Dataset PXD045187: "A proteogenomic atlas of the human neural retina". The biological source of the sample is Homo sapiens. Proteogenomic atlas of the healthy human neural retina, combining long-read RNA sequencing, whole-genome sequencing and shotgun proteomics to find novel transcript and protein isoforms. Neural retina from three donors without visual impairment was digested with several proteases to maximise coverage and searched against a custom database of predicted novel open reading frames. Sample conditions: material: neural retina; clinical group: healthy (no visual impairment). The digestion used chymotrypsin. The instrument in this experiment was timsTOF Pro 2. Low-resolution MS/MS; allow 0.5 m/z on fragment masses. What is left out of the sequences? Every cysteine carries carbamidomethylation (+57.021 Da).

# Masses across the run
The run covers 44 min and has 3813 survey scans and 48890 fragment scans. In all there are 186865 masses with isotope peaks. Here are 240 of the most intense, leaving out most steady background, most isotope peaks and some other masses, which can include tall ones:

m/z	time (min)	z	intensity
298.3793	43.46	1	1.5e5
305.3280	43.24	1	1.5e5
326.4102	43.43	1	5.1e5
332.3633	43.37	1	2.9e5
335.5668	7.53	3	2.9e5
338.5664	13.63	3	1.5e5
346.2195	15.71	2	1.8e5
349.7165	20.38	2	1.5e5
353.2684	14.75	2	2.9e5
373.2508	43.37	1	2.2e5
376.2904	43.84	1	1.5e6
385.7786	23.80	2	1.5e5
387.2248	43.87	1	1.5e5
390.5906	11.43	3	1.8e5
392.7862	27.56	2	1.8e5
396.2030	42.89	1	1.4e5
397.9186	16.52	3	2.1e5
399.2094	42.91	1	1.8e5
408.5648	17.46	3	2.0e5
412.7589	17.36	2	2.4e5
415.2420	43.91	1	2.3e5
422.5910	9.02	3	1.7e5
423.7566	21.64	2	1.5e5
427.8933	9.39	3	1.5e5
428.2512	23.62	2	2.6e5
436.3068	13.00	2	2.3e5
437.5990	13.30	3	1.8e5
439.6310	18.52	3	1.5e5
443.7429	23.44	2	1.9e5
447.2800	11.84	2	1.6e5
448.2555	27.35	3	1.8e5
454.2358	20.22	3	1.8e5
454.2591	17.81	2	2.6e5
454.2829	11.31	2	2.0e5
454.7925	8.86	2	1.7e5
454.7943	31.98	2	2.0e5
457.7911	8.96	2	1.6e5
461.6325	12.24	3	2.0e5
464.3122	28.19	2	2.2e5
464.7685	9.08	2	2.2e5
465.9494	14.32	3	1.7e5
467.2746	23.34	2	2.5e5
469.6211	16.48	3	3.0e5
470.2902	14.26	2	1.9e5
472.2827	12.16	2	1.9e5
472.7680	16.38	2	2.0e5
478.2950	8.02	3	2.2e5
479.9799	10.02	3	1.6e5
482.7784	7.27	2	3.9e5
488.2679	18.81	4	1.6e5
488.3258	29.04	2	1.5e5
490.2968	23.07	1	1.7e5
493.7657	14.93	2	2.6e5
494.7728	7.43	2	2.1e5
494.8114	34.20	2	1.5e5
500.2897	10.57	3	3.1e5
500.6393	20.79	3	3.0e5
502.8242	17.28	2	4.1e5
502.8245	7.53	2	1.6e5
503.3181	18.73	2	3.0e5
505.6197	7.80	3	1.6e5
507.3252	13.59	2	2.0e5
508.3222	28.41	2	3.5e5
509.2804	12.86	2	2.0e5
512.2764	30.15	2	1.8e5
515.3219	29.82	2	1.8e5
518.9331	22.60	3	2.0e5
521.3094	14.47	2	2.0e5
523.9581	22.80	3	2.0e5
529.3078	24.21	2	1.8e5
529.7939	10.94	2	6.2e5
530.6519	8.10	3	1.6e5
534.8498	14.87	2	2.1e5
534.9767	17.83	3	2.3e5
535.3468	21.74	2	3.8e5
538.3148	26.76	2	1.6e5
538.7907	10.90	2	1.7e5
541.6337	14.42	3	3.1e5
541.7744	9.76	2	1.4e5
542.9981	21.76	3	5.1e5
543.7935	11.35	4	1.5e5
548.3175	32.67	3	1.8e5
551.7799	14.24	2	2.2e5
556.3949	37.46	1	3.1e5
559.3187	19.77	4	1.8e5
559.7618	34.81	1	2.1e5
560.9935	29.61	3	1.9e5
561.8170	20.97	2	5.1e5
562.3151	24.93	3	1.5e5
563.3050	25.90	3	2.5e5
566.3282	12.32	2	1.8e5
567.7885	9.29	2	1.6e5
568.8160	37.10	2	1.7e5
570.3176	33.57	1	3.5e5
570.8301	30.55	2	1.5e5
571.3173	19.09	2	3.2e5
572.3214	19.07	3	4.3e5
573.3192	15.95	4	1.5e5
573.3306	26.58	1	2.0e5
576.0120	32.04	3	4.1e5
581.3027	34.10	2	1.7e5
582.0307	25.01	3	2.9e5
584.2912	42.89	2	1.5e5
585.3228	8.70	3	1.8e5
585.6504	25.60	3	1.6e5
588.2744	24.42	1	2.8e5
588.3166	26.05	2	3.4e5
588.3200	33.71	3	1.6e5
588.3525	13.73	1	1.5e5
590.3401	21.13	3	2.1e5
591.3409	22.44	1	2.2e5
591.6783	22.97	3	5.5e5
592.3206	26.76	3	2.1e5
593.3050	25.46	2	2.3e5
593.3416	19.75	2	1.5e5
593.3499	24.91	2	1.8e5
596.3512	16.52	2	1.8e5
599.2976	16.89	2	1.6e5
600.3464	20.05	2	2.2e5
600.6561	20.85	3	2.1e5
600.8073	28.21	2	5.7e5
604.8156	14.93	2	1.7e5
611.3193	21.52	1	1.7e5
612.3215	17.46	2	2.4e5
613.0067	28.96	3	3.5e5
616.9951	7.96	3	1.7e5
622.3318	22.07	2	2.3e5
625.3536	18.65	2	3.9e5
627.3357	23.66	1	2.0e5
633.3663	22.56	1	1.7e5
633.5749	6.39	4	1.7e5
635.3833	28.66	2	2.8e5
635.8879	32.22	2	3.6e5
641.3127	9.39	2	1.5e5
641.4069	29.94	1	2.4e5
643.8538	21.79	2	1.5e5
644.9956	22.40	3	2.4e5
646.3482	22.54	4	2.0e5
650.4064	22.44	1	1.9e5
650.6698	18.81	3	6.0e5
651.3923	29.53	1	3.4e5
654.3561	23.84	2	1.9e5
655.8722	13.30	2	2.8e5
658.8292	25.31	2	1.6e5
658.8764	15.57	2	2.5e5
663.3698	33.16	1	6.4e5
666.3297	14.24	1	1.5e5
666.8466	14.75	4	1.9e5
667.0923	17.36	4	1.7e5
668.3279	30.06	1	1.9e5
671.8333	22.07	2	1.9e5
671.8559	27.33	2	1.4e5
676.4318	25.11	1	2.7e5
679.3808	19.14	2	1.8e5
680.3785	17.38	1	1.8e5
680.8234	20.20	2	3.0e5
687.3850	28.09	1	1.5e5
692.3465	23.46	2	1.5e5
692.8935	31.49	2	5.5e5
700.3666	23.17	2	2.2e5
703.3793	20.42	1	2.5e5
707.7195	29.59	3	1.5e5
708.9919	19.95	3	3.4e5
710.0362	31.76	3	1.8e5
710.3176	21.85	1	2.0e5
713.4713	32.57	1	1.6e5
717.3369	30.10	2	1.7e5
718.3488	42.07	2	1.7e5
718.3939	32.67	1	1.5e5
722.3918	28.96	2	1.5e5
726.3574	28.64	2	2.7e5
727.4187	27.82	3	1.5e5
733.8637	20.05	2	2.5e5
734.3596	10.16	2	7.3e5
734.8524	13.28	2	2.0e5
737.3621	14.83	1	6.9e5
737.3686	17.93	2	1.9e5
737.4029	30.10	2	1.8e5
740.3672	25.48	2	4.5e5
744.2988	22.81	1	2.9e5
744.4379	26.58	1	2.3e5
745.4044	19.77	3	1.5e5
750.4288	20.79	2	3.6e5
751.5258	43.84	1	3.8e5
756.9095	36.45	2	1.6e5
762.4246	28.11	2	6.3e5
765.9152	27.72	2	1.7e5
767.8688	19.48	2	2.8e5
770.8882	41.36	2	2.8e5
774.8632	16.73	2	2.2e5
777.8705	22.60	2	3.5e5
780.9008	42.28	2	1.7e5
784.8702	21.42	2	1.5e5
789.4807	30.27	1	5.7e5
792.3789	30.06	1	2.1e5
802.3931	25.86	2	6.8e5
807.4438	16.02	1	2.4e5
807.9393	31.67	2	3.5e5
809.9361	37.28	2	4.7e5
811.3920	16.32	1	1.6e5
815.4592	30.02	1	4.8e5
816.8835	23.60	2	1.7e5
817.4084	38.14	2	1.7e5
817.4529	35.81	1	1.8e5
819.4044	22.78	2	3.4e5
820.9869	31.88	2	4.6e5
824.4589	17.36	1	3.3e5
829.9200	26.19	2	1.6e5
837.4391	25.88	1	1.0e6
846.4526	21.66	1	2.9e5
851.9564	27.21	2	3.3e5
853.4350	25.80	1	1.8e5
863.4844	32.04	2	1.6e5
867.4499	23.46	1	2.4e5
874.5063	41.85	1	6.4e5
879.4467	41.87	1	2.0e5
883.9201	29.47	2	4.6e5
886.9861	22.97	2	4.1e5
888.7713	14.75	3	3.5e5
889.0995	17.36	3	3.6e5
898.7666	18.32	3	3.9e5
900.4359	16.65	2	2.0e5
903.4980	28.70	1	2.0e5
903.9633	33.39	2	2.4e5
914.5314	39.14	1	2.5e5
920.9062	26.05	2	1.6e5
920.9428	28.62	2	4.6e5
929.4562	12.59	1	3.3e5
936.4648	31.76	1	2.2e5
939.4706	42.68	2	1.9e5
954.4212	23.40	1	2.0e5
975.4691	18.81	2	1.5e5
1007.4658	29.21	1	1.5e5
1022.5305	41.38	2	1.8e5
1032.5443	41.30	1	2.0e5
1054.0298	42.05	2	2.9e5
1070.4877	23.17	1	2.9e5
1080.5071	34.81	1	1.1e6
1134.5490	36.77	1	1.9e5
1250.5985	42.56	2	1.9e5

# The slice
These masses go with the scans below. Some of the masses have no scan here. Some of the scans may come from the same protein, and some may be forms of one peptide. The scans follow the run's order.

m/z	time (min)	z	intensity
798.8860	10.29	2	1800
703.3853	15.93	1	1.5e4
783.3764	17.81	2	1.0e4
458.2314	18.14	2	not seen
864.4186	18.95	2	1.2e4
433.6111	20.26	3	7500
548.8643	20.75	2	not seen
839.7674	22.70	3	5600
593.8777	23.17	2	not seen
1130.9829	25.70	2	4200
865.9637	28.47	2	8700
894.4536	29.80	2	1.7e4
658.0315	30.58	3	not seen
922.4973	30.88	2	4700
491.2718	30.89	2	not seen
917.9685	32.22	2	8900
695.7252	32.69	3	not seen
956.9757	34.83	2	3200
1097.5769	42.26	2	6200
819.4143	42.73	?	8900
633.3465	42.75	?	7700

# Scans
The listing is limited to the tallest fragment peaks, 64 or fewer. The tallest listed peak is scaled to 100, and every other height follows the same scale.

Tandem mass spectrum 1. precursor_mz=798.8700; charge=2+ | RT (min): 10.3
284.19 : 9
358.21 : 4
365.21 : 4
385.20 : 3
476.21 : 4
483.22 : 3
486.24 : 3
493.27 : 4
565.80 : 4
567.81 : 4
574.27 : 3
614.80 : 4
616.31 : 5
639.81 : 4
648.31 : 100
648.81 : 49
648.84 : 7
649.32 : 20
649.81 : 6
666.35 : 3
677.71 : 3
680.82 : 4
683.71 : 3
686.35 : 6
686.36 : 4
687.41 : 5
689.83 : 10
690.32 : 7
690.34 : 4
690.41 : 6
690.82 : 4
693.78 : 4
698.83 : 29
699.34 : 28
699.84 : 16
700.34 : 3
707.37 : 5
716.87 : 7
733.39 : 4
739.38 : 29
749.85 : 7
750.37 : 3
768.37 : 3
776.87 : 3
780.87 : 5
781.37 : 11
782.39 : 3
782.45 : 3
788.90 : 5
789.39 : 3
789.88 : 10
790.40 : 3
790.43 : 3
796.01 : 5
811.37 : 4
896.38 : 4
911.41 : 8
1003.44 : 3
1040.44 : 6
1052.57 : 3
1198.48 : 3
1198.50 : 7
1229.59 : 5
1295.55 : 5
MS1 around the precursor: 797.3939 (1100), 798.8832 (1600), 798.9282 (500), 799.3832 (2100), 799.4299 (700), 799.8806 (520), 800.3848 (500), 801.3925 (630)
Sequences that fit:
#1 VTTPGTETSETQKAM[Oxidation] - 99%
From: Ankyrin-2 (ANK2, Q01484)
Peak assignments:
mz,ion
365.21,y3
493.27,y4
911.41,y8
1040.44,y9
1198.50,y11
1295.55,y12
648.31,y12(2+)
698.83,y13(2+)
686.35,b7
1003.44,b10
476.21,y4-NH3
689.83,y13-H2O(2+)
284.19,b3-H2O
789.88,p-H2O(2+)

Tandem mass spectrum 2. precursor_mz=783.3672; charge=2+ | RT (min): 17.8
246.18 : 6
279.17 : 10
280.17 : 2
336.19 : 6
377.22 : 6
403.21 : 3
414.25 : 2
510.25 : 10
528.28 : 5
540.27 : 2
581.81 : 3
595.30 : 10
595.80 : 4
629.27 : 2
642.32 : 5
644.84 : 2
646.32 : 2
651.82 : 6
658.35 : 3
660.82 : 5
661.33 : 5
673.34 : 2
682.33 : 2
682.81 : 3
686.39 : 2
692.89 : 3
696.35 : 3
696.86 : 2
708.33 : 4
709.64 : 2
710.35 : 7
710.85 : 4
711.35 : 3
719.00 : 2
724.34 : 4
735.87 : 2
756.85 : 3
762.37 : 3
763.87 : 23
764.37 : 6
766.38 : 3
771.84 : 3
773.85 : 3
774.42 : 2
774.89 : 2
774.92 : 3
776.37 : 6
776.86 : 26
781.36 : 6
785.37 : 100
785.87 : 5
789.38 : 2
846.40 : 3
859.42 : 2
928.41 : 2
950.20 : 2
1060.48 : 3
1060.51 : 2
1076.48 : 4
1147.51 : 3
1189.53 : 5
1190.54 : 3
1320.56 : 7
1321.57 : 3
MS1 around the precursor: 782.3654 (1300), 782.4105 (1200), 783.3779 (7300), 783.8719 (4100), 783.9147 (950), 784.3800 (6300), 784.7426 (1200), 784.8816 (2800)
Sequences that fit:
#1 VSSEGTEKEEIMVQ - 85%
From: Ankyrin-2 (ANK2, Q01484)
Peak assignments:
mz,ion
377.22,y3
403.21,b4
1076.48,b10
1189.53,b11
595.30,b11(2+)
1320.56,b12
859.42,y7-NH3
774.42,p-H2O(2+)
1190.54,b11 isotope
1321.57,b12 isotope

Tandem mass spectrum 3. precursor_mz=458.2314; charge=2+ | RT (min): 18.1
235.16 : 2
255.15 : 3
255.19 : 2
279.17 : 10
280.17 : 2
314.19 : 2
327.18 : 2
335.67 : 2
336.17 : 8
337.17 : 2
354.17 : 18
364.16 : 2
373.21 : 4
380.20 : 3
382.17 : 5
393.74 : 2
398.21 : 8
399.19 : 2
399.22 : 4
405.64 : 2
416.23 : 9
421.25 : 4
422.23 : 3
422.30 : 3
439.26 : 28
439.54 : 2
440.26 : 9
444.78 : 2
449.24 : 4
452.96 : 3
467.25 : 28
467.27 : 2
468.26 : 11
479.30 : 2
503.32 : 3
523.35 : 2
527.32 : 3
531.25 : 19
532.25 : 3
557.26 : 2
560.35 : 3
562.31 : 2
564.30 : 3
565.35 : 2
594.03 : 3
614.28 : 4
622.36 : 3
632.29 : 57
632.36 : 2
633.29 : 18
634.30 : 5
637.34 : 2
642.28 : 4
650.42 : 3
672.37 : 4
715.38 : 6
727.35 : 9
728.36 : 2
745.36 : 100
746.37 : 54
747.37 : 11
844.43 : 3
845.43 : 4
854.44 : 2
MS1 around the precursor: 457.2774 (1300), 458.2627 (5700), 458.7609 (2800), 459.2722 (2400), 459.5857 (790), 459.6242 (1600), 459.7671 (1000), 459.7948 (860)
Sequences that fit:
#1 AVLTDHPY - 98%
From: Putative hydrolase DDAH2 (DDAH2, O95865)
Peak assignments:
mz,ion
279.17,y2
416.23,y3
531.25,y4
632.29,y5
745.36,y6
844.43,y7
637.34,b6
398.21,y3-H2O
614.28,y5-H2O
727.35,y6-H2O
399.19,y3-H2O isotope
532.25,y4 isotope
728.36,y6-H2O isotope
746.37,y6 isotope

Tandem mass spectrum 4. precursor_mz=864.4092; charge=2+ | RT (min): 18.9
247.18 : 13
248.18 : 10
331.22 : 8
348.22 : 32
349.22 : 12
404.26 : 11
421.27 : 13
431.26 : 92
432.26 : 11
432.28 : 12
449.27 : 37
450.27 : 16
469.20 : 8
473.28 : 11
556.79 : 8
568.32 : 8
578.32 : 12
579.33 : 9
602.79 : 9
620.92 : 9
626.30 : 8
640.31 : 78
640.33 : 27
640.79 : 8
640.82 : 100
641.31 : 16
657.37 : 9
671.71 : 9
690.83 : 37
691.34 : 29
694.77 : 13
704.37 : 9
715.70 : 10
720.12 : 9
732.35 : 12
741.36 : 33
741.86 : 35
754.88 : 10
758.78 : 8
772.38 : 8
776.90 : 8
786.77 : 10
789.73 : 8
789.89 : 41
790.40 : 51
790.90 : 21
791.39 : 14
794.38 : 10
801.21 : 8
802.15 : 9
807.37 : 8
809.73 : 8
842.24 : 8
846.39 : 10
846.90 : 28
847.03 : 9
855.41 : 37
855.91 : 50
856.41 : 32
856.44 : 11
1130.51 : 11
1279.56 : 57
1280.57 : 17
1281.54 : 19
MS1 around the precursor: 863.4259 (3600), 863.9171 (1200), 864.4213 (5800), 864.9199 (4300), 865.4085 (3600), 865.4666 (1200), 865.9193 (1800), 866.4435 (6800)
Sequences that fit:
#1 FVTTPGTETSETQKAM - 99%
From: Ankyrin-2 (ANK2, Q01484)
Peak assignments:
mz,ion
578.32,y5
794.38,y7
1279.56,y12
640.31,y12(2+)
690.83,y13(2+)
741.36,y14(2+)
247.18,b2
348.22,b3
449.27,b4
704.37,b7
789.89,b15(2+)
431.26,b4-H2O
421.27,a4
855.41,p-H2O(2+)
432.26,b4-H2O isotope
1280.57,y12 isotope

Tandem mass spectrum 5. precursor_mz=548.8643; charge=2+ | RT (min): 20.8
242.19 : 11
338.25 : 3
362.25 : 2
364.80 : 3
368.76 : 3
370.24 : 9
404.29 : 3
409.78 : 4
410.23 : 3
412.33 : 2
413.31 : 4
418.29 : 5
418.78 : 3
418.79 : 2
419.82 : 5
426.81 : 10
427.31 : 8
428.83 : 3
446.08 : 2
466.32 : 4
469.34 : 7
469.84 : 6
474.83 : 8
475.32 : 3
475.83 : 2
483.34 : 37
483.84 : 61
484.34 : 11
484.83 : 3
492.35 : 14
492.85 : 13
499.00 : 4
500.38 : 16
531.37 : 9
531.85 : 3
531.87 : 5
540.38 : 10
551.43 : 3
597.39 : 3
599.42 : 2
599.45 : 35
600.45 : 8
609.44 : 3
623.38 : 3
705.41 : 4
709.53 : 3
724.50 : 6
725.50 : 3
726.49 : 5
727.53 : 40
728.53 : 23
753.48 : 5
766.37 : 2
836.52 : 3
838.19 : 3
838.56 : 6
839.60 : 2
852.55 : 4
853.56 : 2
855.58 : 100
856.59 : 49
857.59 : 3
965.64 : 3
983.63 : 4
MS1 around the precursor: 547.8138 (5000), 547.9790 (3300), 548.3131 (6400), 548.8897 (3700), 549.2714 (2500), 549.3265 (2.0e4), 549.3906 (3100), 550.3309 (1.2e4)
Sequences that fit:
#1 IQQKVRVLL - 99%
From: Beta-catenin-interacting protein 1 (CTNNBIP1, Q9NSA3)
Peak assignments:
mz,ion
500.38,y4
599.45,y5
727.53,y6
855.58,y7
983.63,y8
492.35,y8(2+)
242.19,b2
370.24,b3
597.39,b5
753.48,b6
852.55,b7
426.81,b7(2+)
965.64,b8
709.53,y6-H2O
838.56,y7-NH3
483.34,b8(2+) or y4-NH3
600.45,y5 isotope
728.53,y6 isotope
839.60,y7-NH3 isotope
853.56,b7 isotope
856.59,y7 isotope

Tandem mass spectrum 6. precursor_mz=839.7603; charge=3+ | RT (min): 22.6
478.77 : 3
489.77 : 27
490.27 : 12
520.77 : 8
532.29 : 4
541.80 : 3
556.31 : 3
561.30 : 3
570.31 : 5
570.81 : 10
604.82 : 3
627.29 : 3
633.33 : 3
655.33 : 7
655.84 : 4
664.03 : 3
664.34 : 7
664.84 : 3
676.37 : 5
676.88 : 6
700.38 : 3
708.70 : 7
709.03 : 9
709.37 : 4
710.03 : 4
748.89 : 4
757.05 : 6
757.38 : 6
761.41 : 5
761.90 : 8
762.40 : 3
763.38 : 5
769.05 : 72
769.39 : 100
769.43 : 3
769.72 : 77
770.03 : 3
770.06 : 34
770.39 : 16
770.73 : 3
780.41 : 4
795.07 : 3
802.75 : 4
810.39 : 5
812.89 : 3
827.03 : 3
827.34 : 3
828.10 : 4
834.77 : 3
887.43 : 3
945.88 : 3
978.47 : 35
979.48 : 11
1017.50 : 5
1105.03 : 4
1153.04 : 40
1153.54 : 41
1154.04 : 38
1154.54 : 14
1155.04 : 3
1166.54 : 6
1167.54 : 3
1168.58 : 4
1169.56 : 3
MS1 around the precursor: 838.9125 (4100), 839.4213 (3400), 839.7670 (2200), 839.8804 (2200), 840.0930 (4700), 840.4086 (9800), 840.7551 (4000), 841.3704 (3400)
Sequences that fit:
#1 IVPSSPSKTPEEVSTPAEEEKLY - 90%
From: Ankyrin-2 (ANK2, Q01484)
Peak assignments:
mz,ion
810.39,y6
978.47,y8
489.77,y8(2+)
1166.54,y10
633.33,y11(2+)
1017.50,y18(2+)
1153.54,y21(2+)
769.39,y21(3+)
770.06,b15(2+)
979.48,y8 isotope
1167.54,y10 isotope

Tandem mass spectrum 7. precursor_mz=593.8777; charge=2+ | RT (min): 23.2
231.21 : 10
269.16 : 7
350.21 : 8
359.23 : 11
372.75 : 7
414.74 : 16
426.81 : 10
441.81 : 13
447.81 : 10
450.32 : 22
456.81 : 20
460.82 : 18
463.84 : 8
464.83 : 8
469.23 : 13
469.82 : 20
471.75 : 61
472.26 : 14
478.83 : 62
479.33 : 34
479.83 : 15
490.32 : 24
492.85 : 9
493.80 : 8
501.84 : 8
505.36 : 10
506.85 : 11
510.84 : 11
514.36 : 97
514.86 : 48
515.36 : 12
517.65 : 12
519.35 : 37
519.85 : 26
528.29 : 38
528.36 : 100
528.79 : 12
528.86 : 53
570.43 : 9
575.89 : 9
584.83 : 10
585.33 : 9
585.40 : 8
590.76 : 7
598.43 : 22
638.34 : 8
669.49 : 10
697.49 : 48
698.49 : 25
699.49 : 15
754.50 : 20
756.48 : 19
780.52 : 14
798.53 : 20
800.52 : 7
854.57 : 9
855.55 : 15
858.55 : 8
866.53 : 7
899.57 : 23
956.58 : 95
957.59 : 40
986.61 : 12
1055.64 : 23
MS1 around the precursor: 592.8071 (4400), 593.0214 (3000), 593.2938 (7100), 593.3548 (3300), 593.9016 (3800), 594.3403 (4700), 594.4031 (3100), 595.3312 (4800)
Sequences that fit:
#1 SIKRLVTTGVL - 99%
From: Histone H1.0 (H1-0, P07305)
Peak assignments:
mz,ion
231.21,y2
490.32,y5
858.55,y8
986.61,y9
598.43,b5
697.49,b6
798.53,b7
899.57,b8
956.58,b9
478.83,b9(2+)
1055.64,b10
528.36,b10(2+)
472.26,y5-H2O
780.52,b7-H2O
570.43,a5
669.49,a6
584.83,p-H2O(2+)
698.49,b6 isotope
957.59,b9 isotope

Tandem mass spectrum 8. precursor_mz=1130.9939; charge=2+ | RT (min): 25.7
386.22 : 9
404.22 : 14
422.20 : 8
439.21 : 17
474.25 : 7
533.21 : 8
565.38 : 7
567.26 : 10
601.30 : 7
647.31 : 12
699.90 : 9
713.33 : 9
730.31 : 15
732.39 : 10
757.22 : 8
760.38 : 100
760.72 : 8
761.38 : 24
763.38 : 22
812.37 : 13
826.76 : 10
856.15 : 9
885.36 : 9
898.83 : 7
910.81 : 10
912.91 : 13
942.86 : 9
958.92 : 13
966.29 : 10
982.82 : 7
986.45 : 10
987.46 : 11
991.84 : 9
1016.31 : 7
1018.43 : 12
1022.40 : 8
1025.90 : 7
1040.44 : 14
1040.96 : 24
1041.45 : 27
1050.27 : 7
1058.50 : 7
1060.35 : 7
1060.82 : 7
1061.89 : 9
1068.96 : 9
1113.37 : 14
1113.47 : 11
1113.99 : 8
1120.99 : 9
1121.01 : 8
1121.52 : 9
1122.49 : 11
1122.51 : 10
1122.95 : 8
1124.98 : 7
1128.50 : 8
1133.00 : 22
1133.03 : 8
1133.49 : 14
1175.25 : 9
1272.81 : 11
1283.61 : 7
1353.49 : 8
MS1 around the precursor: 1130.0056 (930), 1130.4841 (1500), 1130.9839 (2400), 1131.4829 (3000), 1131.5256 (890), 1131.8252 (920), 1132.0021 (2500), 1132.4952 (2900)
Sequences that fit:
#1 SGKMQDLPEESSLEYQQEY - 99%
From: Ankyrin-2 (ANK2, Q01484)
Peak assignments:
mz,ion
439.21,y3
567.26,y4
730.31,y5
404.22,b4
647.31,b6
760.38,b7
986.45,b9
1040.44,b18(2+)
422.20,y3-NH3
713.33,y5-NH3
1041.45,y8-H2O
1128.50,y9-H2O
386.22,b4-H2O
732.39,a7

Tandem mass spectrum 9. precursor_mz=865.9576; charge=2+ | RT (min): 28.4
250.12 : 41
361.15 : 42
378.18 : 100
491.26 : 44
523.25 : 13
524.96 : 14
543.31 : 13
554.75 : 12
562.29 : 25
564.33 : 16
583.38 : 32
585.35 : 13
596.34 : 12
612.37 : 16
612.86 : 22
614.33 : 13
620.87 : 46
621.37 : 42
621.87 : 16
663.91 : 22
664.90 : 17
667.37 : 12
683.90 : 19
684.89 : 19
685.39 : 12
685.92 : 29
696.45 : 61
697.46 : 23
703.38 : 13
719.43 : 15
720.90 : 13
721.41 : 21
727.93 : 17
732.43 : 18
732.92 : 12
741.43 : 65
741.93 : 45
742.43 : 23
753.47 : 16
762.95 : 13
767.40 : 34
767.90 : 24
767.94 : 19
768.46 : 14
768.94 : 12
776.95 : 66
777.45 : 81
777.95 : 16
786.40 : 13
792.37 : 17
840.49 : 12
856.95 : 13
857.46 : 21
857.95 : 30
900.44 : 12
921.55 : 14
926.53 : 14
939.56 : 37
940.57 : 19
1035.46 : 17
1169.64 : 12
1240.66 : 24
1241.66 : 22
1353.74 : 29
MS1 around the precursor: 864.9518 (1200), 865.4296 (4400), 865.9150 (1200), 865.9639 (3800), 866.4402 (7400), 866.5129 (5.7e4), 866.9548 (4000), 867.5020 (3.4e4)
Sequences that fit:
#1 LKVNQIGSVTEAIQAC - 99%
From: Gamma-enolase (ENO2, P09104)
Peak assignments:
mz,ion
250.12,y2
378.18,y3
491.26,y4
562.29,y5
792.37,y7
1035.46,y10
583.38,b5
696.45,b6
753.47,b7
840.49,b8
939.56,b9
1169.64,b11
585.35,b11(2+)
1240.66,b12
620.87,b12(2+)
1353.74,b13
741.43,b14(2+)
776.95,b15(2+)
361.15,y3-NH3
921.55,b9-H2O
856.95,p-H2O(2+)
697.46,b6 isotope
940.57,b9 isotope
1241.66,b12 isotope

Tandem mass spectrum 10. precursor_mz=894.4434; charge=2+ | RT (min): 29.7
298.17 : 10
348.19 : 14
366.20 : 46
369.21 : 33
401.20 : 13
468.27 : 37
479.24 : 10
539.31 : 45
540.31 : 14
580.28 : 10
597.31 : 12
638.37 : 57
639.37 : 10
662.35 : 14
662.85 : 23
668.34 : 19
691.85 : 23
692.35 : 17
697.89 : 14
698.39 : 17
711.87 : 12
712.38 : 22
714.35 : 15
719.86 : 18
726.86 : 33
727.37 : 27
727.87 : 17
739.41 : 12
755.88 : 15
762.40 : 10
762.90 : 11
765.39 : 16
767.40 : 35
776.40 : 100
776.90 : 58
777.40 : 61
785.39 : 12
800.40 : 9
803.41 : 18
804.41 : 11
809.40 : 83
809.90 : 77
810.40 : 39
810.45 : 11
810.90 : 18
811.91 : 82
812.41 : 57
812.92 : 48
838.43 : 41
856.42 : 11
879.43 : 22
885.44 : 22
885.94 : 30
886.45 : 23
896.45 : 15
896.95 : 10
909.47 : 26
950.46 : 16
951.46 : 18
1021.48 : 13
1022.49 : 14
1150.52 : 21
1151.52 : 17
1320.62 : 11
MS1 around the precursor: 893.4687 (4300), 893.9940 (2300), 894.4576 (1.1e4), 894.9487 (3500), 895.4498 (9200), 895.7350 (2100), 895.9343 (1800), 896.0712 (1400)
Sequences that fit:
#1 GLPAEAVEAANKGDVEAF - 99%
From: Proteasomal ubiquitin receptor ADRM1 (ADRM1, Q16186)
Peak assignments:
mz,ion
366.20,y3
580.28,y5
765.39,y7
879.43,y8
950.46,y9
1021.48,y10
1150.52,y11
1320.62,y13
809.40,y16(2+)
468.27,b5
539.31,b6
638.37,b7
767.40,b8
838.43,b9
909.47,b10
776.40,b16(2+)
811.91,b17(2+)
348.19,y3-H2O
739.41,a8
885.44,p-H2O(2+)
540.31,b6 isotope
639.37,b7 isotope
1151.52,y11 isotope

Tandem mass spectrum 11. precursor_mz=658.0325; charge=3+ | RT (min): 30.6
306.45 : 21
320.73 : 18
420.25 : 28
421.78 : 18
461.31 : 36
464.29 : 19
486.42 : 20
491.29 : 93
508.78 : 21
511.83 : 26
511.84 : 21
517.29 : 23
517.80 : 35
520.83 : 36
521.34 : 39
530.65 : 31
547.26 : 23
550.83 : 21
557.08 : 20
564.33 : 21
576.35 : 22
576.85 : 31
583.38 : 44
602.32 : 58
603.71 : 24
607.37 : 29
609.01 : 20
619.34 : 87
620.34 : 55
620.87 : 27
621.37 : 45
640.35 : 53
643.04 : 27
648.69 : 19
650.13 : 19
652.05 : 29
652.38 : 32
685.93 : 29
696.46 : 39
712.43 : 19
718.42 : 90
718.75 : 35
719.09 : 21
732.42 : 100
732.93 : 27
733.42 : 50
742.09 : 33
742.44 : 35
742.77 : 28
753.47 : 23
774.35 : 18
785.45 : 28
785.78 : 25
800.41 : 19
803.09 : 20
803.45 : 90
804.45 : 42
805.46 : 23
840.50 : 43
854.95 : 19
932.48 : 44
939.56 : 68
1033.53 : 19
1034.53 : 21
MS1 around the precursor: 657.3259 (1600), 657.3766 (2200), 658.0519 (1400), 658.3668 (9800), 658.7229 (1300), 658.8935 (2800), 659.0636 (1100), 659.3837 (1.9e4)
Against scan 9, this peptide measures about 241.18 Da heavier. Recurring here: scan 9's b5, b6, b7, b8, b9 and b12(2+). Moved by the same mass: that scan's y2 to 491.29 (y4 here), y3 to 619.34 (y5 here), y4 to 732.42 (y6 here), y5 to 803.45 (y7 here), y7 to 1033.53 (y9 here).
Sequences that fit:
#1 LKVNQIGSVTEAIQACKL - 99%
From: Gamma-enolase (ENO2, P09104)
Peak assignments:
mz,ion
420.25,y3
491.29,y4
619.34,y5
732.42,y6
803.45,y7
932.48,y8
1033.53,y9
517.29,y9(2+)
583.38,b5
696.46,b6
753.47,b7
840.50,b8
939.56,b9
520.83,b10(2+)
620.87,b12(2+)
785.45,y7-H2O
511.83,b10-H2O(2+)
576.35,b11-H2O(2+)
652.38,p-H2O(3+)
804.45,y7 isotope

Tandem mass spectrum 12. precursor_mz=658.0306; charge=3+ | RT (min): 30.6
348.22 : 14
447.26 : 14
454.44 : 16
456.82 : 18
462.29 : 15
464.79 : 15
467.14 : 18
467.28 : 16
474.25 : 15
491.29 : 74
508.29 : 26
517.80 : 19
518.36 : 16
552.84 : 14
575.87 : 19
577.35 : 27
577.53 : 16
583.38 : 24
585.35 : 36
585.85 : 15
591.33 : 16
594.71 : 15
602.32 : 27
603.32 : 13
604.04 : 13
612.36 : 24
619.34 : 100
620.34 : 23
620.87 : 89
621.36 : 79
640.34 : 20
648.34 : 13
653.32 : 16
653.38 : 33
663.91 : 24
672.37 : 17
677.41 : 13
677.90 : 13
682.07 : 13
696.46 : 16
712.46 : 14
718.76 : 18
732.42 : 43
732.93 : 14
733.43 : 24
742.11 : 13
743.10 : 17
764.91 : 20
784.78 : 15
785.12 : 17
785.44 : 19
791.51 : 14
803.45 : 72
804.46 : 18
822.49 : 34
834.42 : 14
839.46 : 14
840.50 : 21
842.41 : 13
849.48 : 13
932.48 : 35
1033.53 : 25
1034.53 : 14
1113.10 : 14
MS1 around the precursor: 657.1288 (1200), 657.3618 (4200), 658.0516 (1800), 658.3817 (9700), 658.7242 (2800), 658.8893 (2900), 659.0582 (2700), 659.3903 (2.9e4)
Same precursor as scan 11 and at about the same time. Recurring here: that scan's b8, b12(2+), y4, y5, y6, y7, y8 and y9.
Sequences that fit:
#1 LKVNQIGSVTEAIQACKL - 99%
From: Gamma-enolase (ENO2, P09104)
Peak assignments:
mz,ion
491.29,y4
619.34,y5
732.42,y6
803.45,y7
932.48,y8
1033.53,y9
583.38,b5
696.46,b6
840.50,b8
585.35,b11(2+)
620.87,b12(2+)
677.41,b13(2+)
474.25,y4-NH3
602.32,y5-NH3
785.44,y7-H2O
822.49,b8-H2O
603.32,y5-NH3 isotope
620.34,y5 isotope
804.46,y7 isotope
1034.53,y9 isotope

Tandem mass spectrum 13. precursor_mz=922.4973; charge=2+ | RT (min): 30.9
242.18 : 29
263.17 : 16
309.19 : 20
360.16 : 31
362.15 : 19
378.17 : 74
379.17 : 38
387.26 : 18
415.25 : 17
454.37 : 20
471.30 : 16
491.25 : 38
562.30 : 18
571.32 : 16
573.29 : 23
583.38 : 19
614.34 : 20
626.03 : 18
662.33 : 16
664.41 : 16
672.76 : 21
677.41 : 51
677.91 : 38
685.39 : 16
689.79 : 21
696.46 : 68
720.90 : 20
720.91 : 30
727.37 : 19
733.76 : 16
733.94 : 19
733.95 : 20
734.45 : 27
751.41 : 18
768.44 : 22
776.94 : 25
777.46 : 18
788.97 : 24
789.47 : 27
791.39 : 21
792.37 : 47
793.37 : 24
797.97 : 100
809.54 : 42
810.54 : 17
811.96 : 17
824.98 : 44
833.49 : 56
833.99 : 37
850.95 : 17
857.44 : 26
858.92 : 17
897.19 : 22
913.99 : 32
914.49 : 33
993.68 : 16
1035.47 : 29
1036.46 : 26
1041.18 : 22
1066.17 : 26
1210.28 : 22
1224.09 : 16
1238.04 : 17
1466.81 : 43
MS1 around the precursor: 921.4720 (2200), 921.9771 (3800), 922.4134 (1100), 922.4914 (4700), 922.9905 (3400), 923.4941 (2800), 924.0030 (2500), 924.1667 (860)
Against scan 9, this peptide measures about 113.08 Da heavier. Recurring here: that scan's y3, y4, y5, y7 and y10. Moved by the same mass, divided by the ion's charge: scan 9's b5 to 696.46 (b6 here), b6 to 809.54 (b7 here), b12(2+) to 677.41 (b13(2+) here), b13 to 1466.81 (b14 here), b14(2+) to 797.97 (b15(2+) here).
Sequences that fit:
#1 LLKVNQIGSVTEAIQAC - 99%
From: Gamma-enolase (ENO2, P09104)
Peak assignments:
mz,ion
378.17,y3
491.25,y4
562.30,y5
792.37,y7
1035.47,y10
454.37,b4
696.46,b6
809.54,b7
677.41,b13(2+)
1466.81,b14
733.95,b14(2+)
797.97,b15(2+)
833.49,b16(2+)
360.16,y3-H2O
913.99,p-H2O(2+)
793.37,y7 isotope
810.54,b7 isotope

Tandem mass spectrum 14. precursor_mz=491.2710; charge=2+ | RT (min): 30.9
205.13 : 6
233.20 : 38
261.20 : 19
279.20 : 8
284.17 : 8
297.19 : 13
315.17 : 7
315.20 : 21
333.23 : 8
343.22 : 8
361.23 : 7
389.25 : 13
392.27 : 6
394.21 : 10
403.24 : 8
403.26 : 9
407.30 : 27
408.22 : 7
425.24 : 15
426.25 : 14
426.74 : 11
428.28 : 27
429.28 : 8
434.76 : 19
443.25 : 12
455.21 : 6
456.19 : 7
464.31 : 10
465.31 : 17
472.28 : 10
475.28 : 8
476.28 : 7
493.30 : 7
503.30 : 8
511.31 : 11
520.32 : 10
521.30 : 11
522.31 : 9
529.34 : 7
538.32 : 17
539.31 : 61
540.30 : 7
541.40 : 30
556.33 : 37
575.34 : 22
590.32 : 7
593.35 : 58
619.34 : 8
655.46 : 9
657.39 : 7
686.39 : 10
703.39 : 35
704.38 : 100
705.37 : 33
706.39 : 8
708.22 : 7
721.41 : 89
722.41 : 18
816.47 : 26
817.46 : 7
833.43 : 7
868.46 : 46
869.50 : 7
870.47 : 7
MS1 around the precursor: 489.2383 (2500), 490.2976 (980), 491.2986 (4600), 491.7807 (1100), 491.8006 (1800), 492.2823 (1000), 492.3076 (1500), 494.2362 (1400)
Sequences that fit:
#1 LFQEGKLF - 99%
From: Ankyrin-2 (ANK2, Q01484)
Peak assignments:
mz,ion
279.20,y2
407.30,y3
464.31,y4
593.35,y5
297.19,y5(2+)
721.41,y6
868.46,y7
434.76,y7(2+)
261.20,b2
389.25,b3
575.34,b5
703.39,b6
816.47,b7
704.38,y6-NH3
686.39,b6-NH3
233.20,a2
408.22,y3 isotope
705.37,y6-NH3 isotope
722.41,y6 isotope
817.46,b7 isotope
869.50,y7 isotope

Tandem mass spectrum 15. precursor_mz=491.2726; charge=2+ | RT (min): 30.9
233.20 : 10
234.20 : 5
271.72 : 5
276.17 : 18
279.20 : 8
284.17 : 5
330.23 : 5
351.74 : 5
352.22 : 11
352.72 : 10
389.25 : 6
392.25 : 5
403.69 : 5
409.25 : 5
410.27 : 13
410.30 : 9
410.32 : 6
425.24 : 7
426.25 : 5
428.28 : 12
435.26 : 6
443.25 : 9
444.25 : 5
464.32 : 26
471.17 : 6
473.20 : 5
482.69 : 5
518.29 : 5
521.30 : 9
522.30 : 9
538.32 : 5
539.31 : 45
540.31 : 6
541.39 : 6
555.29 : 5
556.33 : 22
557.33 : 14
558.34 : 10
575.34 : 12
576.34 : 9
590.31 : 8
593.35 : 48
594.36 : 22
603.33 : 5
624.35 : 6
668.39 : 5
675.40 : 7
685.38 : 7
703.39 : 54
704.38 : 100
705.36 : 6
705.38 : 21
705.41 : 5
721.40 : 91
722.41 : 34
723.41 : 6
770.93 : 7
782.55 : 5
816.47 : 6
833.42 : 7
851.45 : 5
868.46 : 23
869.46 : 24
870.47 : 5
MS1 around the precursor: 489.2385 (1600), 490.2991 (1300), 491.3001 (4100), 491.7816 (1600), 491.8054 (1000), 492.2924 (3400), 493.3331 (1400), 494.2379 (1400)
The same precursor as scan 14 and at about the same time. The peaks in common include scan 14's b5, b6, b7, y2, y4, y5, y6 and y7.
Sequences that fit:
#1 LFQEGKLF - 99%
From: Ankyrin-2 (ANK2, Q01484)
Peak assignments:
mz,ion
279.20,y2
464.32,y4
593.35,y5
721.40,y6
868.46,y7
518.29,b4
575.34,b5
703.39,b6
816.47,b7
704.38,y6-NH3
851.45,y7-NH3
685.38,b6-H2O
233.20,a2
675.40,a6
352.22,b6(2+) or y6-H2O(2+)
594.36,y5 isotope
705.36,y6-NH3 isotope
722.41,y6 isotope

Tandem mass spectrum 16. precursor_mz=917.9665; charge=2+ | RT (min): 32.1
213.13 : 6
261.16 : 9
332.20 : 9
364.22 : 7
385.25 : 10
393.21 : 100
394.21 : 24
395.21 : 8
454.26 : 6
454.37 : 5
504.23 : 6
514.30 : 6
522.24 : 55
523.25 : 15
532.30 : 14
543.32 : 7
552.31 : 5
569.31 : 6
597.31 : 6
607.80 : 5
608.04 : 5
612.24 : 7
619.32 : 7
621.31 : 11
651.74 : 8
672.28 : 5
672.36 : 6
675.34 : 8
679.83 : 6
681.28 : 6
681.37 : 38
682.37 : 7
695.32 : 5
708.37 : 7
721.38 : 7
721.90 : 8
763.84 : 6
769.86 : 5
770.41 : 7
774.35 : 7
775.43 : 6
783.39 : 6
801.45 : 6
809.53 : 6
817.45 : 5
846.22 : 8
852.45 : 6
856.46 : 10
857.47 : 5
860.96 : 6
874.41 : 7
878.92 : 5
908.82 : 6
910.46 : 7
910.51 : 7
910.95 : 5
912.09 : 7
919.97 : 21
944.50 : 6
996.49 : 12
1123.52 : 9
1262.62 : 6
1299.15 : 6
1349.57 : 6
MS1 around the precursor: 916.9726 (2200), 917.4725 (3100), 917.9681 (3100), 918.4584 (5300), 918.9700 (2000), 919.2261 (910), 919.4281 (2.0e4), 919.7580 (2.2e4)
Sequences that fit: unassigned

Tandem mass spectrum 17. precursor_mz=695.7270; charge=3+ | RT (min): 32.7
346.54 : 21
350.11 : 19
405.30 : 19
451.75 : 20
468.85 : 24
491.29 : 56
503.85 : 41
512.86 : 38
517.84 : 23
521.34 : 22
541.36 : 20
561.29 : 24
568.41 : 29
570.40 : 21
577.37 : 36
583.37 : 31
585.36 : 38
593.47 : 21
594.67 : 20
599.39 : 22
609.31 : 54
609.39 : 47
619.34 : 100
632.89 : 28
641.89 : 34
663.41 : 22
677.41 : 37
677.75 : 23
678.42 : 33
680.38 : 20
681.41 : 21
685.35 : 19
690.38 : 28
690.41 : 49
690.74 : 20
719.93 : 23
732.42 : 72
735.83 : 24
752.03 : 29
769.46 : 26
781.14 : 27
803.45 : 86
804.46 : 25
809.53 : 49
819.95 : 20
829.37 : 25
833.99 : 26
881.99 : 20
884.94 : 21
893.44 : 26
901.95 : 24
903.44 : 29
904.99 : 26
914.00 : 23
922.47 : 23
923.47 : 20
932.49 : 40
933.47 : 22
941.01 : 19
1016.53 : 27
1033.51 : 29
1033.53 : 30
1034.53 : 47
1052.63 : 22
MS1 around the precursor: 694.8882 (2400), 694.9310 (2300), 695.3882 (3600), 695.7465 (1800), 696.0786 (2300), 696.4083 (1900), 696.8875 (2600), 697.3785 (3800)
Relative to scan 11, the neutral mass is about 113.08 Da heavier. The peaks in common include that scan's y4, y5, y6, y7, y8 and y9. Moved by the same mass, divided by the ion's charge: that scan's b6 to 809.53 (b7 here), b9 to 1052.63 (b10 here), b10(2+) to 577.37 (b11(2+) here), b12(2+) to 677.41 (b13(2+) here).
Sequences that fit:
#1 LLKVNQIGSVTEAIQACKL - 90%
From: Gamma-enolase (ENO2, P09104)
Peak assignments:
mz,ion
491.29,y4
619.34,y5
732.42,y6
803.45,y7
932.49,y8
1033.53,y9
568.41,b5
809.53,b7
405.30,b7(2+)
1052.63,b10
577.37,b11(2+)
641.89,b12(2+)
677.41,b13(2+)
1016.53,y9-NH3
632.89,b12-H2O(2+)
804.46,y7 isotope
933.47,y8 isotope

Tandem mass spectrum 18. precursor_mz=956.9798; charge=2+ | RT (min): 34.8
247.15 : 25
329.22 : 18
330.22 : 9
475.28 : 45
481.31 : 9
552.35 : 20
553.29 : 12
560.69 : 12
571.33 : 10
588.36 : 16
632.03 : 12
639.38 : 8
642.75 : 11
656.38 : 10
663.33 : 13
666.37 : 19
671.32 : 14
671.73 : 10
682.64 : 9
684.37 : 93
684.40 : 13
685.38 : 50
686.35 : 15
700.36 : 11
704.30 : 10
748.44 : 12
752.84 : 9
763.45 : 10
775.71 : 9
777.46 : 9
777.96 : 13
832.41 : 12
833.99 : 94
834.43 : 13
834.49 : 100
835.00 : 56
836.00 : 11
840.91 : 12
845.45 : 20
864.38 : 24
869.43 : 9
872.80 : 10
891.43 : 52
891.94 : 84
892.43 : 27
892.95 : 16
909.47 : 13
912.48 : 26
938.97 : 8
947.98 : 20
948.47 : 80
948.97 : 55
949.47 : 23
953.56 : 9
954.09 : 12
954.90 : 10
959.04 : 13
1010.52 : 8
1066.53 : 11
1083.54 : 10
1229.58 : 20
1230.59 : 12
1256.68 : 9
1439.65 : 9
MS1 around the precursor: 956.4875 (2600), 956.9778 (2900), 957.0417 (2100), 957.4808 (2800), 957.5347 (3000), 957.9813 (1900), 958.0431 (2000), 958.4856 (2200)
Sequences that fit:
#1 LPSGESLPQTADEIQNTL - 90%
From: Proteasomal ubiquitin receptor ADRM1 (ADRM1, Q16186)
Peak assignments:
mz,ion
475.28,y4
588.36,y5
832.41,y7
1229.58,y11
571.33,b6
684.37,b7
909.47,b9
1010.52,b10
329.22,y3-H2O
700.36,y6-NH3
666.37,b7-H2O
763.45,b8-H2O
891.43,b9-H2O
656.38,a7
948.47,p-H2O(2+)
1230.59,y11 isotope

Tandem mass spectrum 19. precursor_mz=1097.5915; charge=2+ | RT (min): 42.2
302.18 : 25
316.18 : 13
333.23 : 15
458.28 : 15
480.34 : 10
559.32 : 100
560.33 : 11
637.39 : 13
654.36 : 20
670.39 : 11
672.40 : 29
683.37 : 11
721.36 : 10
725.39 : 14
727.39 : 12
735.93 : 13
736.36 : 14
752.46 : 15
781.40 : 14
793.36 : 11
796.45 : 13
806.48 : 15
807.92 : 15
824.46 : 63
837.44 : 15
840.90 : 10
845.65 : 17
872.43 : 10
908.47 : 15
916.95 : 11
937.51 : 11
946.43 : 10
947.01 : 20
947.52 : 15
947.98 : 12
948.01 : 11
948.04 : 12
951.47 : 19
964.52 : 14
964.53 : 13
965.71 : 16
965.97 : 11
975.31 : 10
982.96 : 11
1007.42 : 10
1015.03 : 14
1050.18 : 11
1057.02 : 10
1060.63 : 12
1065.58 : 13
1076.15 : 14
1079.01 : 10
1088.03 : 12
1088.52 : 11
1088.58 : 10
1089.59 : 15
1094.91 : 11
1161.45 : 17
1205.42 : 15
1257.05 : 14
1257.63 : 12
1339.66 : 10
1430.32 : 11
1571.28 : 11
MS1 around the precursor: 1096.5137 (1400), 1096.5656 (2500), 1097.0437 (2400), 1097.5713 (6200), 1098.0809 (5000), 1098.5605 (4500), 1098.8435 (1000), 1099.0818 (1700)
Sequences that fit:
#1 GPLLGDTAVIQGDTALITRPW - 99%
From: Putative hydrolase DDAH2 (DDAH2, O95865)
Peak assignments:
mz,ion
302.18,y2
458.28,y3
559.32,y4
672.40,y5
1257.63,y11
654.36,b7
725.39,b8
824.46,b9
937.51,b10
1065.58,b11
806.48,b9-H2O
796.45,a9
1088.52,p-H2O(2+)
560.33,y4 isotope

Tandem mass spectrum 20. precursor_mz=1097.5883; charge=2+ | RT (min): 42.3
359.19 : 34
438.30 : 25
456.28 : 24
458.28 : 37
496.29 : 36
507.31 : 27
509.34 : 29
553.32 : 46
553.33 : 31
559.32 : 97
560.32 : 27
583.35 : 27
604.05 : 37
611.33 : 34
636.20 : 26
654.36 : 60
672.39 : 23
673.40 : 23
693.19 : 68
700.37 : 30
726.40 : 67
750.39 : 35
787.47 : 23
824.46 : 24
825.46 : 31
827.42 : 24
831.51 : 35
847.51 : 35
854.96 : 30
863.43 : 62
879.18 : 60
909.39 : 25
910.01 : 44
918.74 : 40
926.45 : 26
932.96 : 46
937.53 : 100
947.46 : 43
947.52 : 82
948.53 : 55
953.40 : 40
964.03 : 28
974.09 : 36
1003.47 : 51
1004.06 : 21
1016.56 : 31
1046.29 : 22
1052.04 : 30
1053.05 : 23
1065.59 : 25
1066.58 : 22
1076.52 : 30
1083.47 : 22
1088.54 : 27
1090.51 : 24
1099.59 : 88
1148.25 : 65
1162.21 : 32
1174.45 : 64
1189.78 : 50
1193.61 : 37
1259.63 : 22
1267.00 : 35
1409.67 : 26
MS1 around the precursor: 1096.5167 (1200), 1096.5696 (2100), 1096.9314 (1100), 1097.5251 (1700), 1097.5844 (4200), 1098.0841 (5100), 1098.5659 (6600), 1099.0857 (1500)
Same precursor as scan 19 and at about the same time. Recurring here: scan 19's b7, b9, b10, b11, y3, y4 and y5.
Sequences that fit:
#1 GPLLGDTAVIQGDTALITRPW - 85%
#2 PGLLGDTAVIQGDTALITRPW - 15%
The peaks leave doubt about the order of one residue pair.
From: Putative hydrolase DDAH2 (DDAH2, O95865)
Peak assignments under the best match:
mz,ion
458.28,y3
559.32,y4
672.39,y5
879.18,y16(2+)
964.03,y18(2+)
438.30,b5
553.32,b6
654.36,b7
824.46,b9
937.53,b10
1065.59,b11
1409.67,b15
1088.54,p-H2O(2+)
560.32,y4 isotope

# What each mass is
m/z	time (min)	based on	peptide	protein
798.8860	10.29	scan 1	VTTPGTETSETQKAM[Oxidation]	ANK2
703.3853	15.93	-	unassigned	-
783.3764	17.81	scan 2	VSSEGTEKEEIMVQ	ANK2
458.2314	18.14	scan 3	AVLTDHPY	DDAH2
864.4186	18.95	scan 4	FVTTPGTETSETQKAM	ANK2
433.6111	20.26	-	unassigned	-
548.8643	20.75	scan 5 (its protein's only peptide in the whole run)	IQQKVRVLL	CTNNBIP1 (rests on one peptide)
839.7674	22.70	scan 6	IVPSSPSKTPEEVSTPAEEEKLY	ANK2
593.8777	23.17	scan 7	SIKRLVTTGVL	H1-0
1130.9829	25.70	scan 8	SGKMQDLPEESSLEYQQEY	ANK2
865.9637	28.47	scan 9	LKVNQIGSVTEAIQAC	ENO2
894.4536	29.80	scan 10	GLPAEAVEAANKGDVEAF	ADRM1
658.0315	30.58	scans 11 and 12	LKVNQIGSVTEAIQACKL	ENO2
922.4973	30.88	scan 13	LLKVNQIGSVTEAIQAC	ENO2
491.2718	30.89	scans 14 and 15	LFQEGKLF	ANK2
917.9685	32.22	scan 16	unassigned	-
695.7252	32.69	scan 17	LLKVNQIGSVTEAIQACKL	ENO2
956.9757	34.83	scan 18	LPSGESLPQTADEIQNTL	ADRM1
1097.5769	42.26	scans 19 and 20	GPLLGDTAVIQGDTALITRPW	DDAH2
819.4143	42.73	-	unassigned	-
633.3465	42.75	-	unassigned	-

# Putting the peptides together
- Scans 1, 2, 4, 6, 8, 14 and 15: 6 peptides of Ankyrin-2 (ANK2, Q01484). These scans cover residues 3102-3109, 3754-3811 and 3908-3921 of its 3957 residues.
- Scans 3, 19 and 20: 2 peptides of Putative hydrolase DDAH2 (DDAH2, O95865). These scans cover residues 72-92 and 200-207 of its 285 residues.
- Scans 9, 11, 12, 13 and 17: 4 peptides of Gamma-enolase (ENO2, P09104). These scans cover residues 341-359 of its 434 residues.
- Scans 10 and 18: 2 peptides of Proteasomal ubiquitin receptor ADRM1 (ADRM1, Q16186). These scans cover residues 314-331 and 360-377 of its 407 residues.